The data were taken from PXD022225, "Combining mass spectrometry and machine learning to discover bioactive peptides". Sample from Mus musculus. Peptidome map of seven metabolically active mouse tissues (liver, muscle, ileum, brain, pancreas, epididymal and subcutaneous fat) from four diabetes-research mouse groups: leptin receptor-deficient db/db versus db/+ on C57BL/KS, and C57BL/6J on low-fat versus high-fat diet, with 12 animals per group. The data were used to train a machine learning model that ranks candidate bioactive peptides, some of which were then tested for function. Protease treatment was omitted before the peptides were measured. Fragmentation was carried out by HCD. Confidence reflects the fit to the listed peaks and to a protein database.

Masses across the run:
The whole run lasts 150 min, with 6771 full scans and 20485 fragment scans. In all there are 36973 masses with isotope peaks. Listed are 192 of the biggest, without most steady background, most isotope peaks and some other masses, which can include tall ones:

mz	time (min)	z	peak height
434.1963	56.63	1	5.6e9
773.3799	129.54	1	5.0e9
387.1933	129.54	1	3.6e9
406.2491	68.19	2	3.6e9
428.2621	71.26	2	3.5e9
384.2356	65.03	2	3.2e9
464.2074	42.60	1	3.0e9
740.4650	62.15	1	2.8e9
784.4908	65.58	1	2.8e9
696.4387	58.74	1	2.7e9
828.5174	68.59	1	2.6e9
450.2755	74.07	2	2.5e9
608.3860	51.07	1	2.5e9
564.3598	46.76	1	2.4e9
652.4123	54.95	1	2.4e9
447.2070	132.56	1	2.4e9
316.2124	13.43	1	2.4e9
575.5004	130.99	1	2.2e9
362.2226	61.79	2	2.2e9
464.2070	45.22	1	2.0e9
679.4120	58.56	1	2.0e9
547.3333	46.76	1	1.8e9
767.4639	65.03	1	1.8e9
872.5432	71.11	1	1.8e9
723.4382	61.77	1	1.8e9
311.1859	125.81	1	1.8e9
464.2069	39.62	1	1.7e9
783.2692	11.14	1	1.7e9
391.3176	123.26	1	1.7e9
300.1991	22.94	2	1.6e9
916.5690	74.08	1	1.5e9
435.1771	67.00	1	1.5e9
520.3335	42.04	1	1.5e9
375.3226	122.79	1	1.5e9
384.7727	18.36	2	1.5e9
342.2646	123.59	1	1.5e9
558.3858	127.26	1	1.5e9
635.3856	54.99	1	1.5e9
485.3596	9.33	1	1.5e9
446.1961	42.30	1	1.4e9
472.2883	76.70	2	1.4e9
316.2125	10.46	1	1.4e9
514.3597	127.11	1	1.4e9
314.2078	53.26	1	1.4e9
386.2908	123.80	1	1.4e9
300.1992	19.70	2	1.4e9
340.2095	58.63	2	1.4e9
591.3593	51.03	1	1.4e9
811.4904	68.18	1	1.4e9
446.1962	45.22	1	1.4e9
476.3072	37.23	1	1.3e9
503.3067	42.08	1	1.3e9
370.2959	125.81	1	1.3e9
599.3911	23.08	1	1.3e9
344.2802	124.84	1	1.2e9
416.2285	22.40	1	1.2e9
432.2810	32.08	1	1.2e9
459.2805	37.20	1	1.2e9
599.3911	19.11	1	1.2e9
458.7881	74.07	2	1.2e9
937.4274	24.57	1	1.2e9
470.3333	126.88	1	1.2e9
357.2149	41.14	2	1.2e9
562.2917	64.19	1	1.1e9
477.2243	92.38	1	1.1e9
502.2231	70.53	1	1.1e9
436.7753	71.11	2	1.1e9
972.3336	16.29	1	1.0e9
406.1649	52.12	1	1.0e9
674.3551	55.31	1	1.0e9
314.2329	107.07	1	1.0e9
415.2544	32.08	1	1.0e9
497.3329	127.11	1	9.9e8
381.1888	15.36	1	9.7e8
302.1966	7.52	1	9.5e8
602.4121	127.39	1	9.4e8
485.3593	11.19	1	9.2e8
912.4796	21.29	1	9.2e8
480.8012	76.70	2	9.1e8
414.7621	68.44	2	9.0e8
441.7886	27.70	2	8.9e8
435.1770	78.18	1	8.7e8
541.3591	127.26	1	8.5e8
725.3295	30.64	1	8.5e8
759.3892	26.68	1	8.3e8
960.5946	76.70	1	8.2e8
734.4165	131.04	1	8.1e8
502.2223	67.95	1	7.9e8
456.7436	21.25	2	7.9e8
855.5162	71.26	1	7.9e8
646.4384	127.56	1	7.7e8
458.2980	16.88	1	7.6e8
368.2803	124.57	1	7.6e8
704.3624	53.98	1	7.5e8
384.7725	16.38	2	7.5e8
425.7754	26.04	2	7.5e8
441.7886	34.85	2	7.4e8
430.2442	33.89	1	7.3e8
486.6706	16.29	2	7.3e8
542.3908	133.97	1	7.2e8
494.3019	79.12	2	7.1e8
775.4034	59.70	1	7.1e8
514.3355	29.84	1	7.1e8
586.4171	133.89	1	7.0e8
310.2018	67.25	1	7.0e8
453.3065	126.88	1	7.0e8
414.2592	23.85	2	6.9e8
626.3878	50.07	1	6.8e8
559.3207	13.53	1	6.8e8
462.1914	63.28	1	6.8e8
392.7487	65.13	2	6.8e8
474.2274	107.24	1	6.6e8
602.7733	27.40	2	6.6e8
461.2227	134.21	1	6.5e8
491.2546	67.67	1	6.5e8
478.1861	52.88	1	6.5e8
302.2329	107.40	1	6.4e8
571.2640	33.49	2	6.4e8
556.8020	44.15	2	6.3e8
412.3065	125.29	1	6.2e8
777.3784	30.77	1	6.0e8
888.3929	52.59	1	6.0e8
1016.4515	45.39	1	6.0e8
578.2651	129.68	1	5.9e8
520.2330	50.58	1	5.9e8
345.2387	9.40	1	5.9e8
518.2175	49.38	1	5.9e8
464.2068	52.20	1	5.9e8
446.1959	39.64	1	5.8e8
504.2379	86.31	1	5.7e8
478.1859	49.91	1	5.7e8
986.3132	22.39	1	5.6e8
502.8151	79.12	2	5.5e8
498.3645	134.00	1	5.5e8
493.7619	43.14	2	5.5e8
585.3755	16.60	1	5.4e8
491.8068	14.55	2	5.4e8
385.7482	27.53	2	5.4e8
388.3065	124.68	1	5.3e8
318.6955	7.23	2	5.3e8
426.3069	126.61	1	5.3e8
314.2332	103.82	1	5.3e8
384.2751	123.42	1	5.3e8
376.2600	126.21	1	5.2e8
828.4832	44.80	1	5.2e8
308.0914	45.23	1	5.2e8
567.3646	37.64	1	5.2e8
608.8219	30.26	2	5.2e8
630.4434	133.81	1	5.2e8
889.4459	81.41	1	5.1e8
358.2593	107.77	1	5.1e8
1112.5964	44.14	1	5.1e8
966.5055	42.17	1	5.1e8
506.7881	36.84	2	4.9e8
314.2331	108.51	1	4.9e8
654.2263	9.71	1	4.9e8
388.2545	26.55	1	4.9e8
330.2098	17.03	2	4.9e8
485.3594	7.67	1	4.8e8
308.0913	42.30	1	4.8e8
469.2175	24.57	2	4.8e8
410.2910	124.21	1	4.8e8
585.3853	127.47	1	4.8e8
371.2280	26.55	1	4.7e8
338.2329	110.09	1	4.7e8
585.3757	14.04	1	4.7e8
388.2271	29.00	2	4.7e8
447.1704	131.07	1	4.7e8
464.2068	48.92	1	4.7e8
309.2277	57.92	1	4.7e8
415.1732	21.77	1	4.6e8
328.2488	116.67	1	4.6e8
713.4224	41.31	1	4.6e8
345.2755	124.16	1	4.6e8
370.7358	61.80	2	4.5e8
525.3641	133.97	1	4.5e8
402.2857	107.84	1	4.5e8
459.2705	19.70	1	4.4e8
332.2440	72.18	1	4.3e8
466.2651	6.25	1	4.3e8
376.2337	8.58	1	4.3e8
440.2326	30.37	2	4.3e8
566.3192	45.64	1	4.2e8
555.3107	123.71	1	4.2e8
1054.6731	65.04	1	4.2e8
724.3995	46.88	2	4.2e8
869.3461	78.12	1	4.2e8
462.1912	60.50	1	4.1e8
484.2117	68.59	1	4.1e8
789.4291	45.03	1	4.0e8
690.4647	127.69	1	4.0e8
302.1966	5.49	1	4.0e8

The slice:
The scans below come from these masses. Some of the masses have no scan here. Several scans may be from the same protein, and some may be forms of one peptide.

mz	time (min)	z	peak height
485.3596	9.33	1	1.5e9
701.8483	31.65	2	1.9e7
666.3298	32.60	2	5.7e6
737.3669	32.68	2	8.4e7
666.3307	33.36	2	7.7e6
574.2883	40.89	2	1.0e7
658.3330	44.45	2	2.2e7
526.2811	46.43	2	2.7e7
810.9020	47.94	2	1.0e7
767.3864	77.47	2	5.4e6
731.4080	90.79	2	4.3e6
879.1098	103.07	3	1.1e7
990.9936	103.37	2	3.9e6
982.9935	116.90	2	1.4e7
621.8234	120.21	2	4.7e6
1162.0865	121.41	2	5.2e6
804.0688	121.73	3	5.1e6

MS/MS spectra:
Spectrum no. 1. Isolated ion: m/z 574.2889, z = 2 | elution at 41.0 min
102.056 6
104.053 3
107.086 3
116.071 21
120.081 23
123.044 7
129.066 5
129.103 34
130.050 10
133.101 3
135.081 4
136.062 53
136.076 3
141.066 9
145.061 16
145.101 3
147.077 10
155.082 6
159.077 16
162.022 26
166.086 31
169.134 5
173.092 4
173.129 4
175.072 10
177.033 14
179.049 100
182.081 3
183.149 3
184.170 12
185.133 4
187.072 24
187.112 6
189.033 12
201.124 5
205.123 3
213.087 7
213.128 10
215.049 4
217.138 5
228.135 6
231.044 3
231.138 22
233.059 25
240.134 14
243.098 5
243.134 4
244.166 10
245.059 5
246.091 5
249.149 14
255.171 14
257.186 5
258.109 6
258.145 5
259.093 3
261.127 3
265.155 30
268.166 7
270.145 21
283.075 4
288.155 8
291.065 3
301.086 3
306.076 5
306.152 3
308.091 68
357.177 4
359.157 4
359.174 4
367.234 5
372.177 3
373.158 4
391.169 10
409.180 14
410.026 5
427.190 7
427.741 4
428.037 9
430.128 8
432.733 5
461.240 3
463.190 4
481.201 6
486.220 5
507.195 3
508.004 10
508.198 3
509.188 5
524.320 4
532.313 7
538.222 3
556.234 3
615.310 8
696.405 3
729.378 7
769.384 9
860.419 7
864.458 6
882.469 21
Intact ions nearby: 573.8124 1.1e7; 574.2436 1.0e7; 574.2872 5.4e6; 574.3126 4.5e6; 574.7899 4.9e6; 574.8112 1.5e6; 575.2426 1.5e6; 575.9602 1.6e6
Proposed sequence: SSLMNLEEKP (confidence 0.65)
From: Apolipoprotein A-II (Apoa2, P09813), if the peptide is right
Assignments: 116.071 y1, 244.166 y2, 729.378 y6, 860.419 y7, 175.072 b2, 288.155 b3, 270.145 b3-18, 147.077 a2, 102.056 imm. E, 104.053 imm. M

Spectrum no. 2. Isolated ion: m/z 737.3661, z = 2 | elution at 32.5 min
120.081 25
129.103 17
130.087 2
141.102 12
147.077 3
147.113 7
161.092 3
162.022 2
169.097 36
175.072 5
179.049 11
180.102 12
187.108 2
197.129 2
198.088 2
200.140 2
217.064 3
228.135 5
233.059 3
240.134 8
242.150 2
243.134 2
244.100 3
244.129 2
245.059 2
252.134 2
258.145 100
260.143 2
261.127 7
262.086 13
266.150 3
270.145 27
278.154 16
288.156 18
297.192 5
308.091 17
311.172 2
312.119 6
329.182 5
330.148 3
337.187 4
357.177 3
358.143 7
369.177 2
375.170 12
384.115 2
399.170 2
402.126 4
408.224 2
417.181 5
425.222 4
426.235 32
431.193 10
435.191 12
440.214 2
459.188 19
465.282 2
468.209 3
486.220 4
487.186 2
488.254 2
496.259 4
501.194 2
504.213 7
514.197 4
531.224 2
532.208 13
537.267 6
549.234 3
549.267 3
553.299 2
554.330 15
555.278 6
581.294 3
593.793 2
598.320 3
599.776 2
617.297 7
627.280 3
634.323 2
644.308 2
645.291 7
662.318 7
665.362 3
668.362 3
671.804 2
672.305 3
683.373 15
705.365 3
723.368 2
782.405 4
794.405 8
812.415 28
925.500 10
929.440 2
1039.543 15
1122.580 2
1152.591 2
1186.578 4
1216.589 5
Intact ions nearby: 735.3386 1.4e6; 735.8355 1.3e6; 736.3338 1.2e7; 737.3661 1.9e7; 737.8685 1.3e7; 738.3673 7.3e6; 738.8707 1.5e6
Proposed sequence: SSLM(+15.99)NLEEKPAPAA (confidence 0.99)
From: Apolipoprotein A-II (Apoa2, P09813)
Assignments: 161.092 y2, 258.145 y3, 329.182 y4, 426.235 y5, 554.330 y6, 683.373 y7, 812.415 y8, 925.500 y9, 1039.543 y10, 1186.578 y11, 593.793 y11^2, 175.072 b2, 288.156 b3, 435.191 b4, 549.234 b5, 662.318 b6, 1216.589 b11, 240.134 y3-18, 311.172 y4-18, 665.362 y7-18, 794.405 y8-18, 1122.580 y11-64, 270.145 b3-18, 417.181 b4-18, 531.224 b5-18, 532.208 b5-17, 598.320 b6-64, 644.308 b6-18, 645.291 b6-17, 1152.591 b11-64, 147.077 a2, 634.323 a6, 705.365 precursor-64^2, 141.102 PA-28 internal, 169.097 PA internal, 200.140 NL-28 internal, 228.135 NL internal, 243.134 LE internal, 261.127 LM(+15.99) internal, 262.086 M(+15.99)N internal, 266.150 PAP internal, 297.192 KPA internal, 337.187 PAPA internal, 357.177 NLE internal, 375.170 LM(+15.99)N internal, 486.220 NLEE internal, 488.254 LM(+15.99)NL internal, 504.213 M(+15.99)NLE internal

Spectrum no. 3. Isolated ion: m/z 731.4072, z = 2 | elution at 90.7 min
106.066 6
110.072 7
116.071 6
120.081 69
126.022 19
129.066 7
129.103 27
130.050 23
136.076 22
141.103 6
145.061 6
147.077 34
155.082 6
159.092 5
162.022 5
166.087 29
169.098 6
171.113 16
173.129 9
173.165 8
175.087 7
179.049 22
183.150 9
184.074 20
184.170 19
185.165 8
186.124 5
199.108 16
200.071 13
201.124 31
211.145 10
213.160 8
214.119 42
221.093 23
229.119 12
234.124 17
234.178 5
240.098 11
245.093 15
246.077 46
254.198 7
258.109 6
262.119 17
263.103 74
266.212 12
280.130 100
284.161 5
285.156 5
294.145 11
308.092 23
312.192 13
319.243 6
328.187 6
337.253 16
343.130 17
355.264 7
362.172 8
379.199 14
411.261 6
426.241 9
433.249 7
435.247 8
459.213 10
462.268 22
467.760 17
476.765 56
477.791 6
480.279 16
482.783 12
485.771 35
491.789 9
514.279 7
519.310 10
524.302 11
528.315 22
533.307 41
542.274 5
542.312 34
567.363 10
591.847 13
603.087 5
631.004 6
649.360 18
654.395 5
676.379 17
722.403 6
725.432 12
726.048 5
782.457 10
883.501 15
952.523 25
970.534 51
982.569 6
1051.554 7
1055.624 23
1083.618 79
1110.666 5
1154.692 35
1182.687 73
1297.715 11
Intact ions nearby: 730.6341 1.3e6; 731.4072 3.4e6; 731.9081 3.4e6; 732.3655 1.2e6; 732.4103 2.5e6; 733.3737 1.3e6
Proposed sequence: TPLVRSAGTSLVNF (confidence 0.99)
From: Apolipoprotein A-II (Apoa2, P09813)
Assignments: 166.087 y1, 280.130 y2, 379.199 y3, 1051.554 y10, 199.108 b2, 312.192 b3, 411.261 b4, 567.363 b5, 654.395 b6, 725.432 b7, 782.457 b8, 883.501 b9, 970.534 b10, 485.771 b10^2, 1083.618 b11, 542.312 b11^2, 1182.687 b12, 591.847 b12^2, 262.119 y2-18, 263.103 y2-17, 362.172 y3-17, 433.249 b9-18^2, 952.523 b10-18, 476.765 b10-18^2, 533.307 b11-18^2, 171.113 a2, 1055.624 a11, 1154.692 a12, 722.403 precursor-18^2, 129.066 AG internal, 173.129 SL-28 internal, 183.150 PL-28 internal, 185.165 LV-28 internal, 186.124 VN-28 internal, 201.124 SL internal, 211.145 PL internal, 213.160 LV internal, 214.119 VN internal, 120.081 imm. F

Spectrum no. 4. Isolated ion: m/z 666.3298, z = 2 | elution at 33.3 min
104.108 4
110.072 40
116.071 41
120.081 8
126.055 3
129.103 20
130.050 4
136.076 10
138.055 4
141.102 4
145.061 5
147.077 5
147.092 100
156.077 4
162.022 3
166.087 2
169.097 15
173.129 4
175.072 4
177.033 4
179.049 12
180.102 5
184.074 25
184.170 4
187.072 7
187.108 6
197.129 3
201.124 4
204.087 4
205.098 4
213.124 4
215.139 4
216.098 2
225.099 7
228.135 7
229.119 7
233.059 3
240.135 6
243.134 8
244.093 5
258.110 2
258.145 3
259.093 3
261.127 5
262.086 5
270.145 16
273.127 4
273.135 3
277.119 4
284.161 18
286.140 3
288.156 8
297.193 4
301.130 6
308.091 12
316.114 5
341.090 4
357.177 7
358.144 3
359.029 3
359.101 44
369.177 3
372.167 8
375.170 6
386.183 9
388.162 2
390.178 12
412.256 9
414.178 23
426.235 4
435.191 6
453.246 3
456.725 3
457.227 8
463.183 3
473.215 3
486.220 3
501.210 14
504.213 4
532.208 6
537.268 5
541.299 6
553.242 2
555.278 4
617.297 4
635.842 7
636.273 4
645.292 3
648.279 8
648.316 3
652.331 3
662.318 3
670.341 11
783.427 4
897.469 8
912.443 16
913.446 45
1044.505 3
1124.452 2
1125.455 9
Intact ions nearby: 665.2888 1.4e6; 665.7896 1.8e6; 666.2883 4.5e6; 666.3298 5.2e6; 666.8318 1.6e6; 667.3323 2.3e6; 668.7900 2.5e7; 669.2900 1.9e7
Against scan 2, this peptide measures about 142.07 Da lighter. Recurring here: that scan's b2, b3, b4 and b6. Shifted by that mass: that scan's y3 to 116.071 (y1 here), y4 to 187.108 (y2 here), y5 to 284.161 (y3 here), y6 to 412.256 (y4 here), y7 to 541.299 (y5 here).
Proposed sequence: SSLM(+15.99)NLEEKPAP (confidence 0.99)
From: Apolipoprotein A-II (Apoa2, P09813)
Assignments: 116.071 y1, 187.108 y2, 284.161 y3, 412.256 y4, 541.299 y5, 670.341 y6, 783.427 y7, 897.469 y8, 1044.505 y9, 175.072 b2, 288.156 b3, 435.191 b4, 662.318 b6, 169.097 y2-18, 652.331 y6-18, 270.145 b3-18, 532.208 b5-17, 645.292 b6-17, 147.077 a2

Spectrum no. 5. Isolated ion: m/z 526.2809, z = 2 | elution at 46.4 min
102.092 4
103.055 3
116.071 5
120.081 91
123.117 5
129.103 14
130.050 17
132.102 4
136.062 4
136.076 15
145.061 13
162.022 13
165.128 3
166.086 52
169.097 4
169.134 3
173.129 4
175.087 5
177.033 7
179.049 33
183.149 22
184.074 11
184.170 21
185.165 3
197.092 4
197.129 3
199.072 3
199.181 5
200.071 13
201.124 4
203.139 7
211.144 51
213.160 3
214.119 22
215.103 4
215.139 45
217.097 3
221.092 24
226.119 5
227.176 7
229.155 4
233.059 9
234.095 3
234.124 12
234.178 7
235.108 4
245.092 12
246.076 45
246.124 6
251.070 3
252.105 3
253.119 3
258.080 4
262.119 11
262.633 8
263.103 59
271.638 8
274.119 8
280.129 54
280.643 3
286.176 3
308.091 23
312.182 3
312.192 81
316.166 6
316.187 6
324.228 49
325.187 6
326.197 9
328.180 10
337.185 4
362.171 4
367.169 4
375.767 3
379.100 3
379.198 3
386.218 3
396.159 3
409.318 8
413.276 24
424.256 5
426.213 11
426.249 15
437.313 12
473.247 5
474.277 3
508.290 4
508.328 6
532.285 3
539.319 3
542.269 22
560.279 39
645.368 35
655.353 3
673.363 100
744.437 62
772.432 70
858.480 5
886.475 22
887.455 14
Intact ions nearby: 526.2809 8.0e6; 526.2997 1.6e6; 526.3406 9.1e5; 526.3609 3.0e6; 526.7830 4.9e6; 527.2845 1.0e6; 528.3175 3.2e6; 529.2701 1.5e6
Against scan 3, the neutral mass is about 410.25 Da lighter. Shared peaks include scan 3's y1, y2 and y3. Shifted by that mass, divided by the ion's charge: that scan's b9 to 473.247 (b5 here), b10 to 560.279 (b6 here), b10^2 to 280.643 (b6^2 here), b11 to 673.363 (b7 here), b11^2 to 337.185 (b7^2 here).
Proposed sequence: RSAGTSLVNF (confidence 0.99)
From: Apolipoprotein A-II (Apoa2, P09813)
Assignments: 166.086 y1, 280.129 y2, 379.198 y3, 473.247 b5, 560.279 b6, 280.643 b6^2, 673.363 b7, 337.185 b7^2, 772.432 b8, 886.475 b9, 262.119 y2-18, 263.103 y2-17, 362.171 y3-17, 542.269 b6-18, 271.638 b6-18^2, 655.353 b7-18, 328.180 b7-18^2, 532.285 a6, 645.368 a7, 744.437 a8, 858.480 a9, 120.081 imm. F

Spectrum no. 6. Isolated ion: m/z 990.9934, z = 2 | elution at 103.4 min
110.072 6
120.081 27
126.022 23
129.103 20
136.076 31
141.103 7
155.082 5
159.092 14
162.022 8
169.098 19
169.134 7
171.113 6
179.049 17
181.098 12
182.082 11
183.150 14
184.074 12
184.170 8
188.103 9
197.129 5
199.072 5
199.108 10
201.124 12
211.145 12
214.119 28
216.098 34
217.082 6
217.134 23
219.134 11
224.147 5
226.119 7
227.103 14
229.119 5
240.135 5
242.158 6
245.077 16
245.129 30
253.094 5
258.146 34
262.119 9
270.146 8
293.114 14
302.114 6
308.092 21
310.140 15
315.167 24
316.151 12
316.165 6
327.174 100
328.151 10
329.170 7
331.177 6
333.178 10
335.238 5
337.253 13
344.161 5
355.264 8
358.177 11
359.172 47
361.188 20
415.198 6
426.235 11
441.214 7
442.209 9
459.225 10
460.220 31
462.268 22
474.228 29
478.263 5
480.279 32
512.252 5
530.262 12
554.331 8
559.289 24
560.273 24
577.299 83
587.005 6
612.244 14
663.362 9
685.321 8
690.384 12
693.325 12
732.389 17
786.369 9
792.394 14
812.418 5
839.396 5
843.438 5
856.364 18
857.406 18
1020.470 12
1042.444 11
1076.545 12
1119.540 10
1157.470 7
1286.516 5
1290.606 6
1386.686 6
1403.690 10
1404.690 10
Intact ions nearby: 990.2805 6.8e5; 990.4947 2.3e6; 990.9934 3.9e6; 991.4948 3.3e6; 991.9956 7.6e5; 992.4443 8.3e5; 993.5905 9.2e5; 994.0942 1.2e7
Compared with scan 2, the neutral mass is about 507.25 Da heavier. Recurring here: that scan's y3, y5, y6 and y8.
Proposed sequence: VNFFSSLM(+15.99)NLEEKPAPAA (confidence 0.90)
From: Apolipoprotein A-II (Apoa2, P09813)
Assignments: 258.146 y3, 426.235 y5, 554.331 y6, 812.418 y8, 1386.686 y13, 214.119 b2, 361.188 b3, 240.135 y3-18, 344.161 b3-17, 120.081 imm. F

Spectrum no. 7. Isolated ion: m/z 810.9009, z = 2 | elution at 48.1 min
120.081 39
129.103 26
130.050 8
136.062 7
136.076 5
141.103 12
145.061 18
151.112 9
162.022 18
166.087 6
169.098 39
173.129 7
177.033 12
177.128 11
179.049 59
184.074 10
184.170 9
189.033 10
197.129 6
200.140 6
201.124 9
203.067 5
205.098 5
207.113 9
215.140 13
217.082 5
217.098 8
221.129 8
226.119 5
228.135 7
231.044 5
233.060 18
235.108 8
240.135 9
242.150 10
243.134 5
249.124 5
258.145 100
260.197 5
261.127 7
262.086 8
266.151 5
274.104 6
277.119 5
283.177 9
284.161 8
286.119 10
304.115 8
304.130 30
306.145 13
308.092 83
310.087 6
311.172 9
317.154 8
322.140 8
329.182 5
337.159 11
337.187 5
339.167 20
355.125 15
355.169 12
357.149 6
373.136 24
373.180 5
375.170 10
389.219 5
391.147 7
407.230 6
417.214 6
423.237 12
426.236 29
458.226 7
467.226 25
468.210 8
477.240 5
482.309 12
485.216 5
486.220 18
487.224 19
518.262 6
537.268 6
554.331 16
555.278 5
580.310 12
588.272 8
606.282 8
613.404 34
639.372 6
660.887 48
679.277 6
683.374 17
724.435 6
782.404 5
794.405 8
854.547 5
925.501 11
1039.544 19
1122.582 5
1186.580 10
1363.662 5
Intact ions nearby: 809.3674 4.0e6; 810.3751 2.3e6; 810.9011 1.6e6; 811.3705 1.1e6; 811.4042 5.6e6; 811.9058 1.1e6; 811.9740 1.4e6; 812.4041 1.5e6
Compared with scan 2, this peptide measures about 147.07 Da heavier. The peaks in common include scan 2's y3, y4, y5, y6, y7, y9, y10 and y11. Moved by the same mass: scan 2's b2 to 322.140 (b3 here), b11 to 1363.662 (b12 here).
Proposed sequence: FSSLM(+15.99)NLEEKPAPAA (confidence 0.99)
From: Apolipoprotein A-II (Apoa2, P09813)
Assignments: 258.145 y3, 329.182 y4, 426.236 y5, 554.331 y6, 683.374 y7, 925.501 y9, 1039.544 y10, 1186.580 y11, 235.108 b2, 322.140 b3, 1363.662 b12, 240.135 y3-18, 311.172 y4-18, 794.405 y8-18, 1122.582 y11-64, 217.098 b2-18, 304.130 b3-18, 417.214 b4-18, 518.262 b5-64, 679.277 b6-17, 207.113 a2, 266.151 PAP internal, 337.187 PAPA internal, 375.170 LM(+15.99)N internal, 486.220 NLEE internal, 120.081 imm. F

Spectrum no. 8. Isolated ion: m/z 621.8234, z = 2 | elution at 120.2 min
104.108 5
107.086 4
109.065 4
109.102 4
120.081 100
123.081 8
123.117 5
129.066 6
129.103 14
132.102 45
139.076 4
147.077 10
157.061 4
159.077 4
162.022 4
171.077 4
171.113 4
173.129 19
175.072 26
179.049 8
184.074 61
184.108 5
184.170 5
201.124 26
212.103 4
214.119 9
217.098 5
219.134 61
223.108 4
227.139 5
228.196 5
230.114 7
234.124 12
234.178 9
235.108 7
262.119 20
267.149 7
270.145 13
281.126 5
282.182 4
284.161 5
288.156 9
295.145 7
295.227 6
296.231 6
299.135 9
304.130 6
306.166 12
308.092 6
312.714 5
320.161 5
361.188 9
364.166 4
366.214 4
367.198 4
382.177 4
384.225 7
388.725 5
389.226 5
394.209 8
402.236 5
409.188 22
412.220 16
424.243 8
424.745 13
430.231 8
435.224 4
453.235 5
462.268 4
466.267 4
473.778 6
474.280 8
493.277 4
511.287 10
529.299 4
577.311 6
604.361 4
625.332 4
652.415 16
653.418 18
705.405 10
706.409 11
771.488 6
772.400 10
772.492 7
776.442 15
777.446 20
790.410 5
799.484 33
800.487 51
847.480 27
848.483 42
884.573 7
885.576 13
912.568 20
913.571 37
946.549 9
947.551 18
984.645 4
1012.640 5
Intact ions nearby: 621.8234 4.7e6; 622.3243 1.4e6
Proposed sequence: AGTSLVNFFSSL (confidence 0.99)
From: Apolipoprotein A-II (Apoa2, P09813)
Assignments: 132.102 y1, 219.134 y2, 306.166 y3, 453.235 y4, 129.066 b2, 230.114 b3, 430.231 b5, 529.299 b6, 790.410 b8, 201.124 y2-18, 288.156 y3-18, 435.224 y4-18, 212.103 b3-18, 299.135 b4-18, 412.220 b5-18, 511.287 b6-18, 625.332 b7-18, 772.400 b8-18, 402.236 a5, 361.188 VNF internal, 364.166 FFS-18 internal, 382.177 FFS internal, 409.188 NFF internal, 120.081 imm. F

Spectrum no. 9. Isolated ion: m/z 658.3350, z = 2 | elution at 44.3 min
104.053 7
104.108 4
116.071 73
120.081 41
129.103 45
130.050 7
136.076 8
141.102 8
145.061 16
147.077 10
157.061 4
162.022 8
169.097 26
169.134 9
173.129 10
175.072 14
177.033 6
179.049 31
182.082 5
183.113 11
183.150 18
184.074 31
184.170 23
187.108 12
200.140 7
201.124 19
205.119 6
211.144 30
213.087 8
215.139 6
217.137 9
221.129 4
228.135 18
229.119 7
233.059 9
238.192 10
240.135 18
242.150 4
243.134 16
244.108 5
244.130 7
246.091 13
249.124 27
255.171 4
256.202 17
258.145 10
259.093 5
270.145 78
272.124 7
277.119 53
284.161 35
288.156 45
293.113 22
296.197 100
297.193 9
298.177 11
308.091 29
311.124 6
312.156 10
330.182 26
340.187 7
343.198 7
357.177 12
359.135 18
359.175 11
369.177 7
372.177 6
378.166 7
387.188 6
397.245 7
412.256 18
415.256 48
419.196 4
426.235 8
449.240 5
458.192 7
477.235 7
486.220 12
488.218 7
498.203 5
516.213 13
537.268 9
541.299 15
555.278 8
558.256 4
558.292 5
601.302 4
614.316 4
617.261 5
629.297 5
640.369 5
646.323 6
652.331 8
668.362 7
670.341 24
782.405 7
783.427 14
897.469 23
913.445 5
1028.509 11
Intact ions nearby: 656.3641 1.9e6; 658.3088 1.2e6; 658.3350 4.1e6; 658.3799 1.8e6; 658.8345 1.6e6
Relative to scan 4, this peptide measures about 15.99 Da lighter. Recurring here: that scan's y1, y2, y3, y4, y5, y6, y7 and y8. Moved by the same mass: that scan's b4 to 419.196, b6 to 646.323, y9 to 1028.509.
Proposed sequence: SSLMNLEEKPAP (confidence 0.99)
From: Apolipoprotein A-II (Apoa2, P09813)
Assignments: 116.071 y1, 187.108 y2, 284.161 y3, 412.256 y4, 541.299 y5, 670.341 y6, 783.427 y7, 897.469 y8, 449.240 y8^2, 1028.509 y9, 175.072 b2, 288.156 b3, 419.196 b4, 646.323 b6, 169.097 y2-18, 652.331 y6-18, 157.061 b2-18, 270.145 b3-18, 516.213 b5-17, 629.297 b6-17, 147.077 a2, 297.193 KPA internal, 357.177 NLE internal, 359.175 LMN internal, 369.177 EEK-18 internal, 372.177 LEE internal, 387.188 EEK internal, 426.235 EKPA internal, 486.220 NLEE internal, 488.218 MNLE internal, 104.053 imm. M

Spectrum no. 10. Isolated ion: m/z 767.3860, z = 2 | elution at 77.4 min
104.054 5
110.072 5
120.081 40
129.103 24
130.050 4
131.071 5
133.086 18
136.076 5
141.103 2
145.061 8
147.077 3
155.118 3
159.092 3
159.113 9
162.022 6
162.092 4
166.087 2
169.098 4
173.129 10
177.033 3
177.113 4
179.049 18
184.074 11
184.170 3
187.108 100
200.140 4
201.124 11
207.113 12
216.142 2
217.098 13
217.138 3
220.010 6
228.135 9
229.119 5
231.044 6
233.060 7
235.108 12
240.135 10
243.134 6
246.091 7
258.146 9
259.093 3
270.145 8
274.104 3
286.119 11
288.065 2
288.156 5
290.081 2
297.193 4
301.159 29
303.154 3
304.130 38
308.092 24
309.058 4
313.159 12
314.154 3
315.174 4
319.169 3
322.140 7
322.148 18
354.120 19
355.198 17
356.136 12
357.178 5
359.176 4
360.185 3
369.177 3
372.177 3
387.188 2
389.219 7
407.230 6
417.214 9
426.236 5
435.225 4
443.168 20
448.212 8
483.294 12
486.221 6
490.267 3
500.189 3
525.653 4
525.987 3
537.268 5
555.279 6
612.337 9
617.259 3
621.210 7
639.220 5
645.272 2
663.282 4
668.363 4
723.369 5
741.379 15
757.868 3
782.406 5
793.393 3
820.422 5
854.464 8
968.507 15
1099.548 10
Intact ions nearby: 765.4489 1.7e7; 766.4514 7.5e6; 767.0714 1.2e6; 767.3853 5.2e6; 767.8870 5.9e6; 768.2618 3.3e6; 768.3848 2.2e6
Against scan 7, the neutral mass is about 87.03 Da lighter. Recurring here: scan 7's b2 and b3. Moved by the same mass: scan 7's y11 to 1099.548 (y10 here).
Proposed sequence: FSSLMNLEEKPAPA (confidence 0.99)
From: Apolipoprotein A-II (Apoa2, P09813)
Assignments: 187.108 y2, 258.146 y3, 355.198 y4, 483.294 y5, 612.337 y6, 741.379 y7, 854.464 y8, 968.507 y9, 1099.548 y10, 235.108 b2, 322.140 b3, 435.225 b4, 793.393 b7, 169.098 y2-18, 240.135 y3-18, 723.369 y7-18, 217.098 b2-18, 304.130 b3-18, 417.214 b4-18, 663.282 b6-17, 207.113 a2, 407.230 a4, 270.145 SSL-18 internal, 288.156 SSL internal, 297.193 KPA internal, 357.178 NLE internal, 359.176 LMN internal, 369.177 EEK-18 internal, 372.177 LEE internal, 387.188 EEK internal, 426.236 EKPA internal, 486.221 NLEE internal, 104.054 imm. M, 120.081 imm. F

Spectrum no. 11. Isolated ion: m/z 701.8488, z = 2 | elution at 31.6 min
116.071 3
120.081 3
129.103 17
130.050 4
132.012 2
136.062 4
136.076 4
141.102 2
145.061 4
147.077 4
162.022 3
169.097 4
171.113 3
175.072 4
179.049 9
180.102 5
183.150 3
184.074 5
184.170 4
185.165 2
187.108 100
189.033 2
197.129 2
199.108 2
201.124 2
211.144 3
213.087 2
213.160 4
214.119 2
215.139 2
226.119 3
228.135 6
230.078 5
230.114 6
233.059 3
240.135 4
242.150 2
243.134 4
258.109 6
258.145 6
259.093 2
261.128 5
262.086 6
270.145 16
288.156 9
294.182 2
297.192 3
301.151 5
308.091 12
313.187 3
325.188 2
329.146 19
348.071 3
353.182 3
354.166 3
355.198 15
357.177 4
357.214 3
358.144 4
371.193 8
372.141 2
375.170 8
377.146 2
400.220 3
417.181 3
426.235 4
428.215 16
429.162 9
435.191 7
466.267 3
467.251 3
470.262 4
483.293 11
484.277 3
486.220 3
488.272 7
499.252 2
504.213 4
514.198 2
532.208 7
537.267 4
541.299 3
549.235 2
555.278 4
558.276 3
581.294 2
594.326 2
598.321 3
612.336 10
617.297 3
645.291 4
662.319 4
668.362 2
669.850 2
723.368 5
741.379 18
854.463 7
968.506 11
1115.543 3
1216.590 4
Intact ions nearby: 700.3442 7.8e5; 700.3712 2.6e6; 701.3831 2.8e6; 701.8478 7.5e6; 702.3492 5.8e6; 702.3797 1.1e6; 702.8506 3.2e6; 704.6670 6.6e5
Relative to scan 2, the neutral mass is about 71.03 Da lighter. Recurring here: that scan's b2, b3, b4, b5, b6 and b11. Moved by the same mass: scan 2's y3 to 187.108 (y2 here), y4 to 258.145 (y3 here), y5 to 355.198 (y4 here), y6 to 483.293 (y5 here), y7 to 612.336 (y6 here).
Proposed sequence: SSLM(+15.99)NLEEKPAPA (confidence 0.99)
From: Apolipoprotein A-II (Apoa2, P09813)
Assignments: 187.108 y2, 258.145 y3, 355.198 y4, 483.293 y5, 612.336 y6, 741.379 y7, 371.193 y7^2, 854.463 y8, 968.506 y9, 1115.543 y10, 558.276 y10^2, 175.072 b2, 288.156 b3, 435.191 b4, 549.235 b5, 662.319 b6, 1216.590 b11, 169.097 y2-18, 240.135 y3-18, 466.267 y5-17, 594.326 y6-18, 723.368 y7-18, 270.145 b3-18, 417.181 b4-18, 532.208 b5-17, 598.321 b6-64, 645.291 b6-17, 147.077 a2, 669.850 precursor-64^2, 201.124 SL internal, 215.139 LE-28 internal, 228.135 NL internal, 243.134 LE internal, 259.093 EE internal, 261.128 LM(+15.99) internal, 262.086 M(+15.99)N internal, 297.192 KPA internal, 357.177 NLE internal, 375.170 LM(+15.99)N internal, 426.235 EKPA internal, 486.220 NLEE internal, 504.213 M(+15.99)NLE internal

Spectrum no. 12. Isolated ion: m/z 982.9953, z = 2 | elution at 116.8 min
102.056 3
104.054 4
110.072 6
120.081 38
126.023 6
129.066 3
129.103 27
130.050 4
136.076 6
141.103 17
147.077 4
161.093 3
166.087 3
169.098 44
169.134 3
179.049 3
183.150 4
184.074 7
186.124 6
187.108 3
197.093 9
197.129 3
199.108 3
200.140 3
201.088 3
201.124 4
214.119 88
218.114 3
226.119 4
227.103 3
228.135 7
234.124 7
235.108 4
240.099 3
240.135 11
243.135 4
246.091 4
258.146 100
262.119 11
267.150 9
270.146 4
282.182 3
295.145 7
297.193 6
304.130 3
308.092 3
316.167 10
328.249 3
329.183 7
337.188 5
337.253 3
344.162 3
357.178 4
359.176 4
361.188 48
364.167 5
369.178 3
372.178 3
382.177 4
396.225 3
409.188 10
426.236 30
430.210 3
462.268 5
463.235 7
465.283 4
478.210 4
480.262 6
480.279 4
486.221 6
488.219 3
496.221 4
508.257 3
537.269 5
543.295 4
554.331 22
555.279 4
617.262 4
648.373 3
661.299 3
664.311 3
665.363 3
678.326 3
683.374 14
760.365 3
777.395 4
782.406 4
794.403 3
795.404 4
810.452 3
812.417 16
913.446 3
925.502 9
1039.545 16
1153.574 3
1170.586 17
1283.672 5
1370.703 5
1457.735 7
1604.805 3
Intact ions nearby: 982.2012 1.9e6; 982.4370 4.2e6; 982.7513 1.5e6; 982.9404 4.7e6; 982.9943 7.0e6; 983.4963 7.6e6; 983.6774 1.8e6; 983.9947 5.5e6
Against scan 6, the neutral mass is about 16.00 Da lighter. Recurring here: that scan's b2, b3, y3, y5, y6 and y8. Moved by the same mass: scan 6's y13 to 1370.703.
Proposed sequence: VNFFSSLMNLEEKPAPAA (confidence 0.99)
From: Apolipoprotein A-II (Apoa2, P09813)
Assignments: 161.093 y2, 258.146 y3, 329.183 y4, 426.236 y5, 554.331 y6, 683.374 y7, 812.417 y8, 925.502 y9, 1039.545 y10, 1170.586 y11, 1283.672 y12, 1370.703 y13, 1457.735 y14, 1604.805 y15, 214.119 b2, 361.188 b3, 508.257 b4, 795.404 b7, 1153.574 b10, 240.135 y3-18, 665.363 y7-18, 794.403 y8-18, 197.093 b2-17, 344.162 b3-17, 664.311 b6-18, 777.395 b7-18, 186.124 a2, 480.262 a4, 141.103 PA-28 internal, 169.098 PA internal, 200.140 NL-28 internal, 201.124 SL internal, 228.135 NL internal, 234.124 NF-28 internal, 235.108 FS internal, 243.135 LE internal, 246.091 MN internal, 262.119 NF internal, 267.150 FF-28 internal, 295.145 FF internal, 297.193 KPA internal, 337.188 PAPA internal, 357.178 NLE internal, 359.176 LMN internal, 364.167 FFS-18 internal, 372.178 LEE internal, 382.177 FFS internal, 409.188 NFF internal, 486.221 NLEE internal, 488.219 MNLE internal, 496.221 NFFS internal, 102.056 imm. E, 104.054 imm. M, 120.081 imm. F

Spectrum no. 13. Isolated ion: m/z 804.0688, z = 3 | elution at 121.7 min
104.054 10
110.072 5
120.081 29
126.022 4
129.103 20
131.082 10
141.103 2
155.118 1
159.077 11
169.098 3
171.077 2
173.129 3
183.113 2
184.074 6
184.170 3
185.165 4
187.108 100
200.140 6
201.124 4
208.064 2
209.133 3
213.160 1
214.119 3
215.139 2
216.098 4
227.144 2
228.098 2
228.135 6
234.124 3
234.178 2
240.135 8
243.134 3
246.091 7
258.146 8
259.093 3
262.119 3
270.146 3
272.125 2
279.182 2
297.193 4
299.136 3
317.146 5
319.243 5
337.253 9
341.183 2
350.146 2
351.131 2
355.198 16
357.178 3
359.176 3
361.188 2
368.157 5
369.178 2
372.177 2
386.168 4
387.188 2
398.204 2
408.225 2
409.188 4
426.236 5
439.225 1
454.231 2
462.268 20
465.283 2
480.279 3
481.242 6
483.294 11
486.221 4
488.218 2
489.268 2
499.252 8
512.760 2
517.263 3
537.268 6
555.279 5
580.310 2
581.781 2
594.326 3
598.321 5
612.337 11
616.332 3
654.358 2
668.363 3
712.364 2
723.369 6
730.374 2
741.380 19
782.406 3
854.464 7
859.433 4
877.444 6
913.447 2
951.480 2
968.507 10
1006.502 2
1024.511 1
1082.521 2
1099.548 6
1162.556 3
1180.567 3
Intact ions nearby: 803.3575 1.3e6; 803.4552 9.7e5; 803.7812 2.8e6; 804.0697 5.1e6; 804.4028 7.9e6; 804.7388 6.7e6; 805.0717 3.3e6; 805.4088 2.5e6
Relative to scan 10, this peptide measures about 876.43 Da heavier. Shared peaks include scan 10's y3, y4, y5, y6, y7, y8, y9 and y10.
Proposed sequence: SAGTSLVNFFSSLMNLEEKPAPA (confidence 0.99)
From: Apolipoprotein A-II (Apoa2, P09813)
Assignments: 187.108 y2, 258.146 y3, 355.198 y4, 483.294 y5, 612.337 y6, 741.380 y7, 854.464 y8, 968.507 y9, 1099.548 y10, 159.077 b2, 216.098 b3, 317.146 b4, 517.263 b6, 616.332 b7, 730.374 b8, 877.444 b9, 1024.511 b10, 169.098 y2-18, 240.135 y3-18, 594.326 y6-18, 723.369 y7-18, 951.480 y9-17, 1082.521 y10-17, 299.136 b4-18, 386.168 b5-18, 499.252 b6-18, 598.321 b7-18, 712.364 b8-18, 859.433 b9-18, 1006.502 b10-18, 1180.567 b12-18, 131.082 a2, 489.268 a6, 173.129 SL-28 internal, 183.113 SL-18 internal, 185.165 LV-28 internal, 200.140 NL-28 internal, 201.124 SL internal, 213.160 LV internal, 214.119 VN internal, 215.139 LE-28 internal, 228.135 NL internal, 234.124 NF-28 internal, 243.134 LE internal, 246.091 MN internal, 259.093 EE internal, 262.119 NF internal, 297.193 KPA internal, 357.178 NLE internal, 359.176 LMN internal, 361.188 VNF internal, 369.178 EEK-18 internal, 372.177 LEE internal, 387.188 EEK internal, 409.188 NFF internal, 426.236 EKPA internal, 486.221 NLEE internal, 488.218 MNLE internal, 104.054 imm. M, 120.081 imm. F

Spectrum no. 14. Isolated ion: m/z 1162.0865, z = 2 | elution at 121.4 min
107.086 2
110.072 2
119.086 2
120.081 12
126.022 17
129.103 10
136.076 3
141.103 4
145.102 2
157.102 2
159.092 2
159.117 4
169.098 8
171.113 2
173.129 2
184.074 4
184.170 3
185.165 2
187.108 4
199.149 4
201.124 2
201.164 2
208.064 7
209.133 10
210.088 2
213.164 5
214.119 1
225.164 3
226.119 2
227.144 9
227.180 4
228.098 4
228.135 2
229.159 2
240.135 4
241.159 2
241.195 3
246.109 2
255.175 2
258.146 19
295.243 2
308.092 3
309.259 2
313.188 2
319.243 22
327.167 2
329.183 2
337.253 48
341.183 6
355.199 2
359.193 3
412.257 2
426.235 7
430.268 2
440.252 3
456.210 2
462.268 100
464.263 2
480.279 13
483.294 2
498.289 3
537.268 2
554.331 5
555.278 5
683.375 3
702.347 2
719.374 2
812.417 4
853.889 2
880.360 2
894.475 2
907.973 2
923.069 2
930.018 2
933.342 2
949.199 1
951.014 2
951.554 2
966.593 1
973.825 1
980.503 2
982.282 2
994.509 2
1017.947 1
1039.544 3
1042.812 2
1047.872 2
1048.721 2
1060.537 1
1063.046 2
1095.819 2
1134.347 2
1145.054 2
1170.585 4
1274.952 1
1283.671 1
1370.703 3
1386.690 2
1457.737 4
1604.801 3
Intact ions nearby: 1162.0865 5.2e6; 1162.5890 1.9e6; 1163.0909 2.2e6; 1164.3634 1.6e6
Against scan 12, the neutral mass is about 358.18 Da heavier. Recurring here: that scan's y7, y8, y10, y11, y12, y13, y14 and y15. Moved by the same mass: scan 12's b3 to 719.374 (b7 here).
Proposed sequence: GTSLVNFFSSLMNLEEKPAPAA (confidence 0.99)
From: Apolipoprotein A-II (Apoa2, P09813)
Assignments: 258.146 y3, 329.183 y4, 426.235 y5, 554.331 y6, 683.375 y7, 812.417 y8, 1039.544 y10, 1170.585 y11, 1283.671 y12, 1370.703 y13, 1457.737 y14, 1604.801 y15, 246.109 b3, 359.193 b4, 719.374 b7, 240.135 y3-18, 228.098 b3-18, 341.183 b4-18, 440.252 b5-18, 555.278 b6-17, 702.347 b7-17, 120.081 imm. F

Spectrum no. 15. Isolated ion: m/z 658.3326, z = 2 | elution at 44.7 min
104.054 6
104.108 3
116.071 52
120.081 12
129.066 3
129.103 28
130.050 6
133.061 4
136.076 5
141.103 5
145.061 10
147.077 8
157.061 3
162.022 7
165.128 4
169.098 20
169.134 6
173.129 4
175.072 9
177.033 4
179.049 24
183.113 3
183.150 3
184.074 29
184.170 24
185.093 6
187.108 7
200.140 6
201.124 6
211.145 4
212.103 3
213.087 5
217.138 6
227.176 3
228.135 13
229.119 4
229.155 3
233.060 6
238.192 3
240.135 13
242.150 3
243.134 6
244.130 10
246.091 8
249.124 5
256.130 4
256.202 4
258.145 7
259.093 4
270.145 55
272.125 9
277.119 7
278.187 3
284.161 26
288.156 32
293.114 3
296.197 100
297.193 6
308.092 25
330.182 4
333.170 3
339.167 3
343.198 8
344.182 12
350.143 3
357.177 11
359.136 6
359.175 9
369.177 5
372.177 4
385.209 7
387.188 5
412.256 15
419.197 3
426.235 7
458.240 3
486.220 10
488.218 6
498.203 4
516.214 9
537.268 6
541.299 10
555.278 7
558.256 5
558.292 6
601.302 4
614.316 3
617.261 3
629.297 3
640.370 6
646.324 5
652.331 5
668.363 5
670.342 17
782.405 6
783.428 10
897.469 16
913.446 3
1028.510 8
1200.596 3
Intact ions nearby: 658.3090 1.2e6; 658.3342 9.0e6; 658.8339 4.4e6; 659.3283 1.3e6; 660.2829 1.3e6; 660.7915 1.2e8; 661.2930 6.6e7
Same precursor as scan 9 and at about the same time. The peaks in common include that scan's y2, y3, y4, y5, y6, y7, y8 and y9.
Proposed sequence: SSLMNLEEKPAP (confidence 0.99)
From: Apolipoprotein A-II (Apoa2, P09813)
Assignments: 116.071 y1, 187.108 y2, 284.161 y3, 412.256 y4, 541.299 y5, 670.342 y6, 783.428 y7, 897.469 y8, 1028.510 y9, 175.072 b2, 288.156 b3, 419.197 b4, 646.324 b6, 1200.596 b11, 169.098 y2-18, 652.331 y6-18, 157.061 b2-18, 270.145 b3-18, 516.214 b5-17, 629.297 b6-17, 147.077 a2, 297.193 KPA internal, 339.167 NLE-18 internal, 357.177 NLE internal, 359.175 LMN internal, 369.177 EEK-18 internal, 372.177 LEE internal, 387.188 EEK internal, 426.235 EKPA internal, 486.220 NLEE internal, 488.218 MNLE internal, 104.054 imm. M

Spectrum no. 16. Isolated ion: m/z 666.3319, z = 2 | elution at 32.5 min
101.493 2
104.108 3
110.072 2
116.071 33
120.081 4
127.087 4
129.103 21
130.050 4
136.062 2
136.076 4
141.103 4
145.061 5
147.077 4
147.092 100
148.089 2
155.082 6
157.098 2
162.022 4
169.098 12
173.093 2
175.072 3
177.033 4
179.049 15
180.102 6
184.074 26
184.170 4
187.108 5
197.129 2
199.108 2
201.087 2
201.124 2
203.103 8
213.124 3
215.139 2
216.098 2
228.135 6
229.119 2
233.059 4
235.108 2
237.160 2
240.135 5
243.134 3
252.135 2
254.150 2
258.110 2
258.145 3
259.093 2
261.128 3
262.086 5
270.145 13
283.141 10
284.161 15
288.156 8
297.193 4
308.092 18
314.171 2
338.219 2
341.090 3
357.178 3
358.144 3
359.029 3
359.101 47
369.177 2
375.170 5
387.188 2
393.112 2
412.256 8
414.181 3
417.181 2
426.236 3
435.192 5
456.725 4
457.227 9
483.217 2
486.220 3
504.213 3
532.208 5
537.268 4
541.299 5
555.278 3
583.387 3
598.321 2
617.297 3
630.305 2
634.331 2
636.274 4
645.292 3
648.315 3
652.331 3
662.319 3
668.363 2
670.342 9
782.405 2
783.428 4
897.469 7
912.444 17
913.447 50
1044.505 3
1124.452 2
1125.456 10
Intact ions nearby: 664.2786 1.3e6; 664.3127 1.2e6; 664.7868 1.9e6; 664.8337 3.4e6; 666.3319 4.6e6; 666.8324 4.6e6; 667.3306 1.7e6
Same precursor as scan 4. Shared peaks include that scan's y2, y3, y4, y5, y6, y7, y8 and y9.
Proposed sequence: SSLM(+15.99)NLEEKPAP (confidence 0.99)
From: Apolipoprotein A-II (Apoa2, P09813)
Assignments: 116.071 y1, 187.108 y2, 284.161 y3, 412.256 y4, 541.299 y5, 670.342 y6, 783.428 y7, 897.469 y8, 1044.505 y9, 175.072 b2, 288.156 b3, 435.192 b4, 662.319 b6, 169.098 y2-18, 652.331 y6-18, 270.145 b3-18, 417.181 b4-18, 532.208 b5-17, 598.321 b6-64, 645.292 b6-17, 147.077 a2, 634.331 precursor-64^2, 297.193 KPA internal, 357.178 NLE internal, 369.177 EEK-18 internal, 375.170 LM(+15.99)N internal, 387.188 EEK internal, 426.236 EKPA internal, 486.220 NLEE internal, 504.213 M(+15.99)NLE internal

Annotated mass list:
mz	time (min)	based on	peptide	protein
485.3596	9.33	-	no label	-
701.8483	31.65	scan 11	SSLM(+15.99)NLEEKPAPA	Apoa2
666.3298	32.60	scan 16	SSLM(+15.99)NLEEKPAP	Apoa2
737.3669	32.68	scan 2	SSLM(+15.99)NLEEKPAPAA	Apoa2
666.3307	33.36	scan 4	SSLM(+15.99)NLEEKPAP	Apoa2
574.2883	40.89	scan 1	SSLMNLEEKP (uncertain)	Apoa2, if the peptide is right
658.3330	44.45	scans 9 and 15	SSLMNLEEKPAP	Apoa2
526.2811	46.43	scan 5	RSAGTSLVNF	Apoa2
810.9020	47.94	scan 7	FSSLM(+15.99)NLEEKPAPAA	Apoa2
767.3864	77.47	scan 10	FSSLMNLEEKPAPA	Apoa2
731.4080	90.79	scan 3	TPLVRSAGTSLVNF	Apoa2
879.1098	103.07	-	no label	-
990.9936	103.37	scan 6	VNFFSSLM(+15.99)NLEEKPAPAA	Apoa2
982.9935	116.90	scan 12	VNFFSSLMNLEEKPAPAA	Apoa2
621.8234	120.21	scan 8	AGTSLVNFFSSL	Apoa2
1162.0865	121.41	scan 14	GTSLVNFFSSLMNLEEKPAPAA	Apoa2
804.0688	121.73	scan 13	SAGTSLVNFFSSLMNLEEKPAPA	Apoa2

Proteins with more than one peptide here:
- Scans 2, 3, 4, 5, 6, 7, 8, 9, 10, 11, 12, 13, 14, 15 and 16: 11 peptides of Apolipoprotein A-II (Apoa2, P09813). These scans cover residues 73-101 of its 102 residues. Scan 1 may belong here too.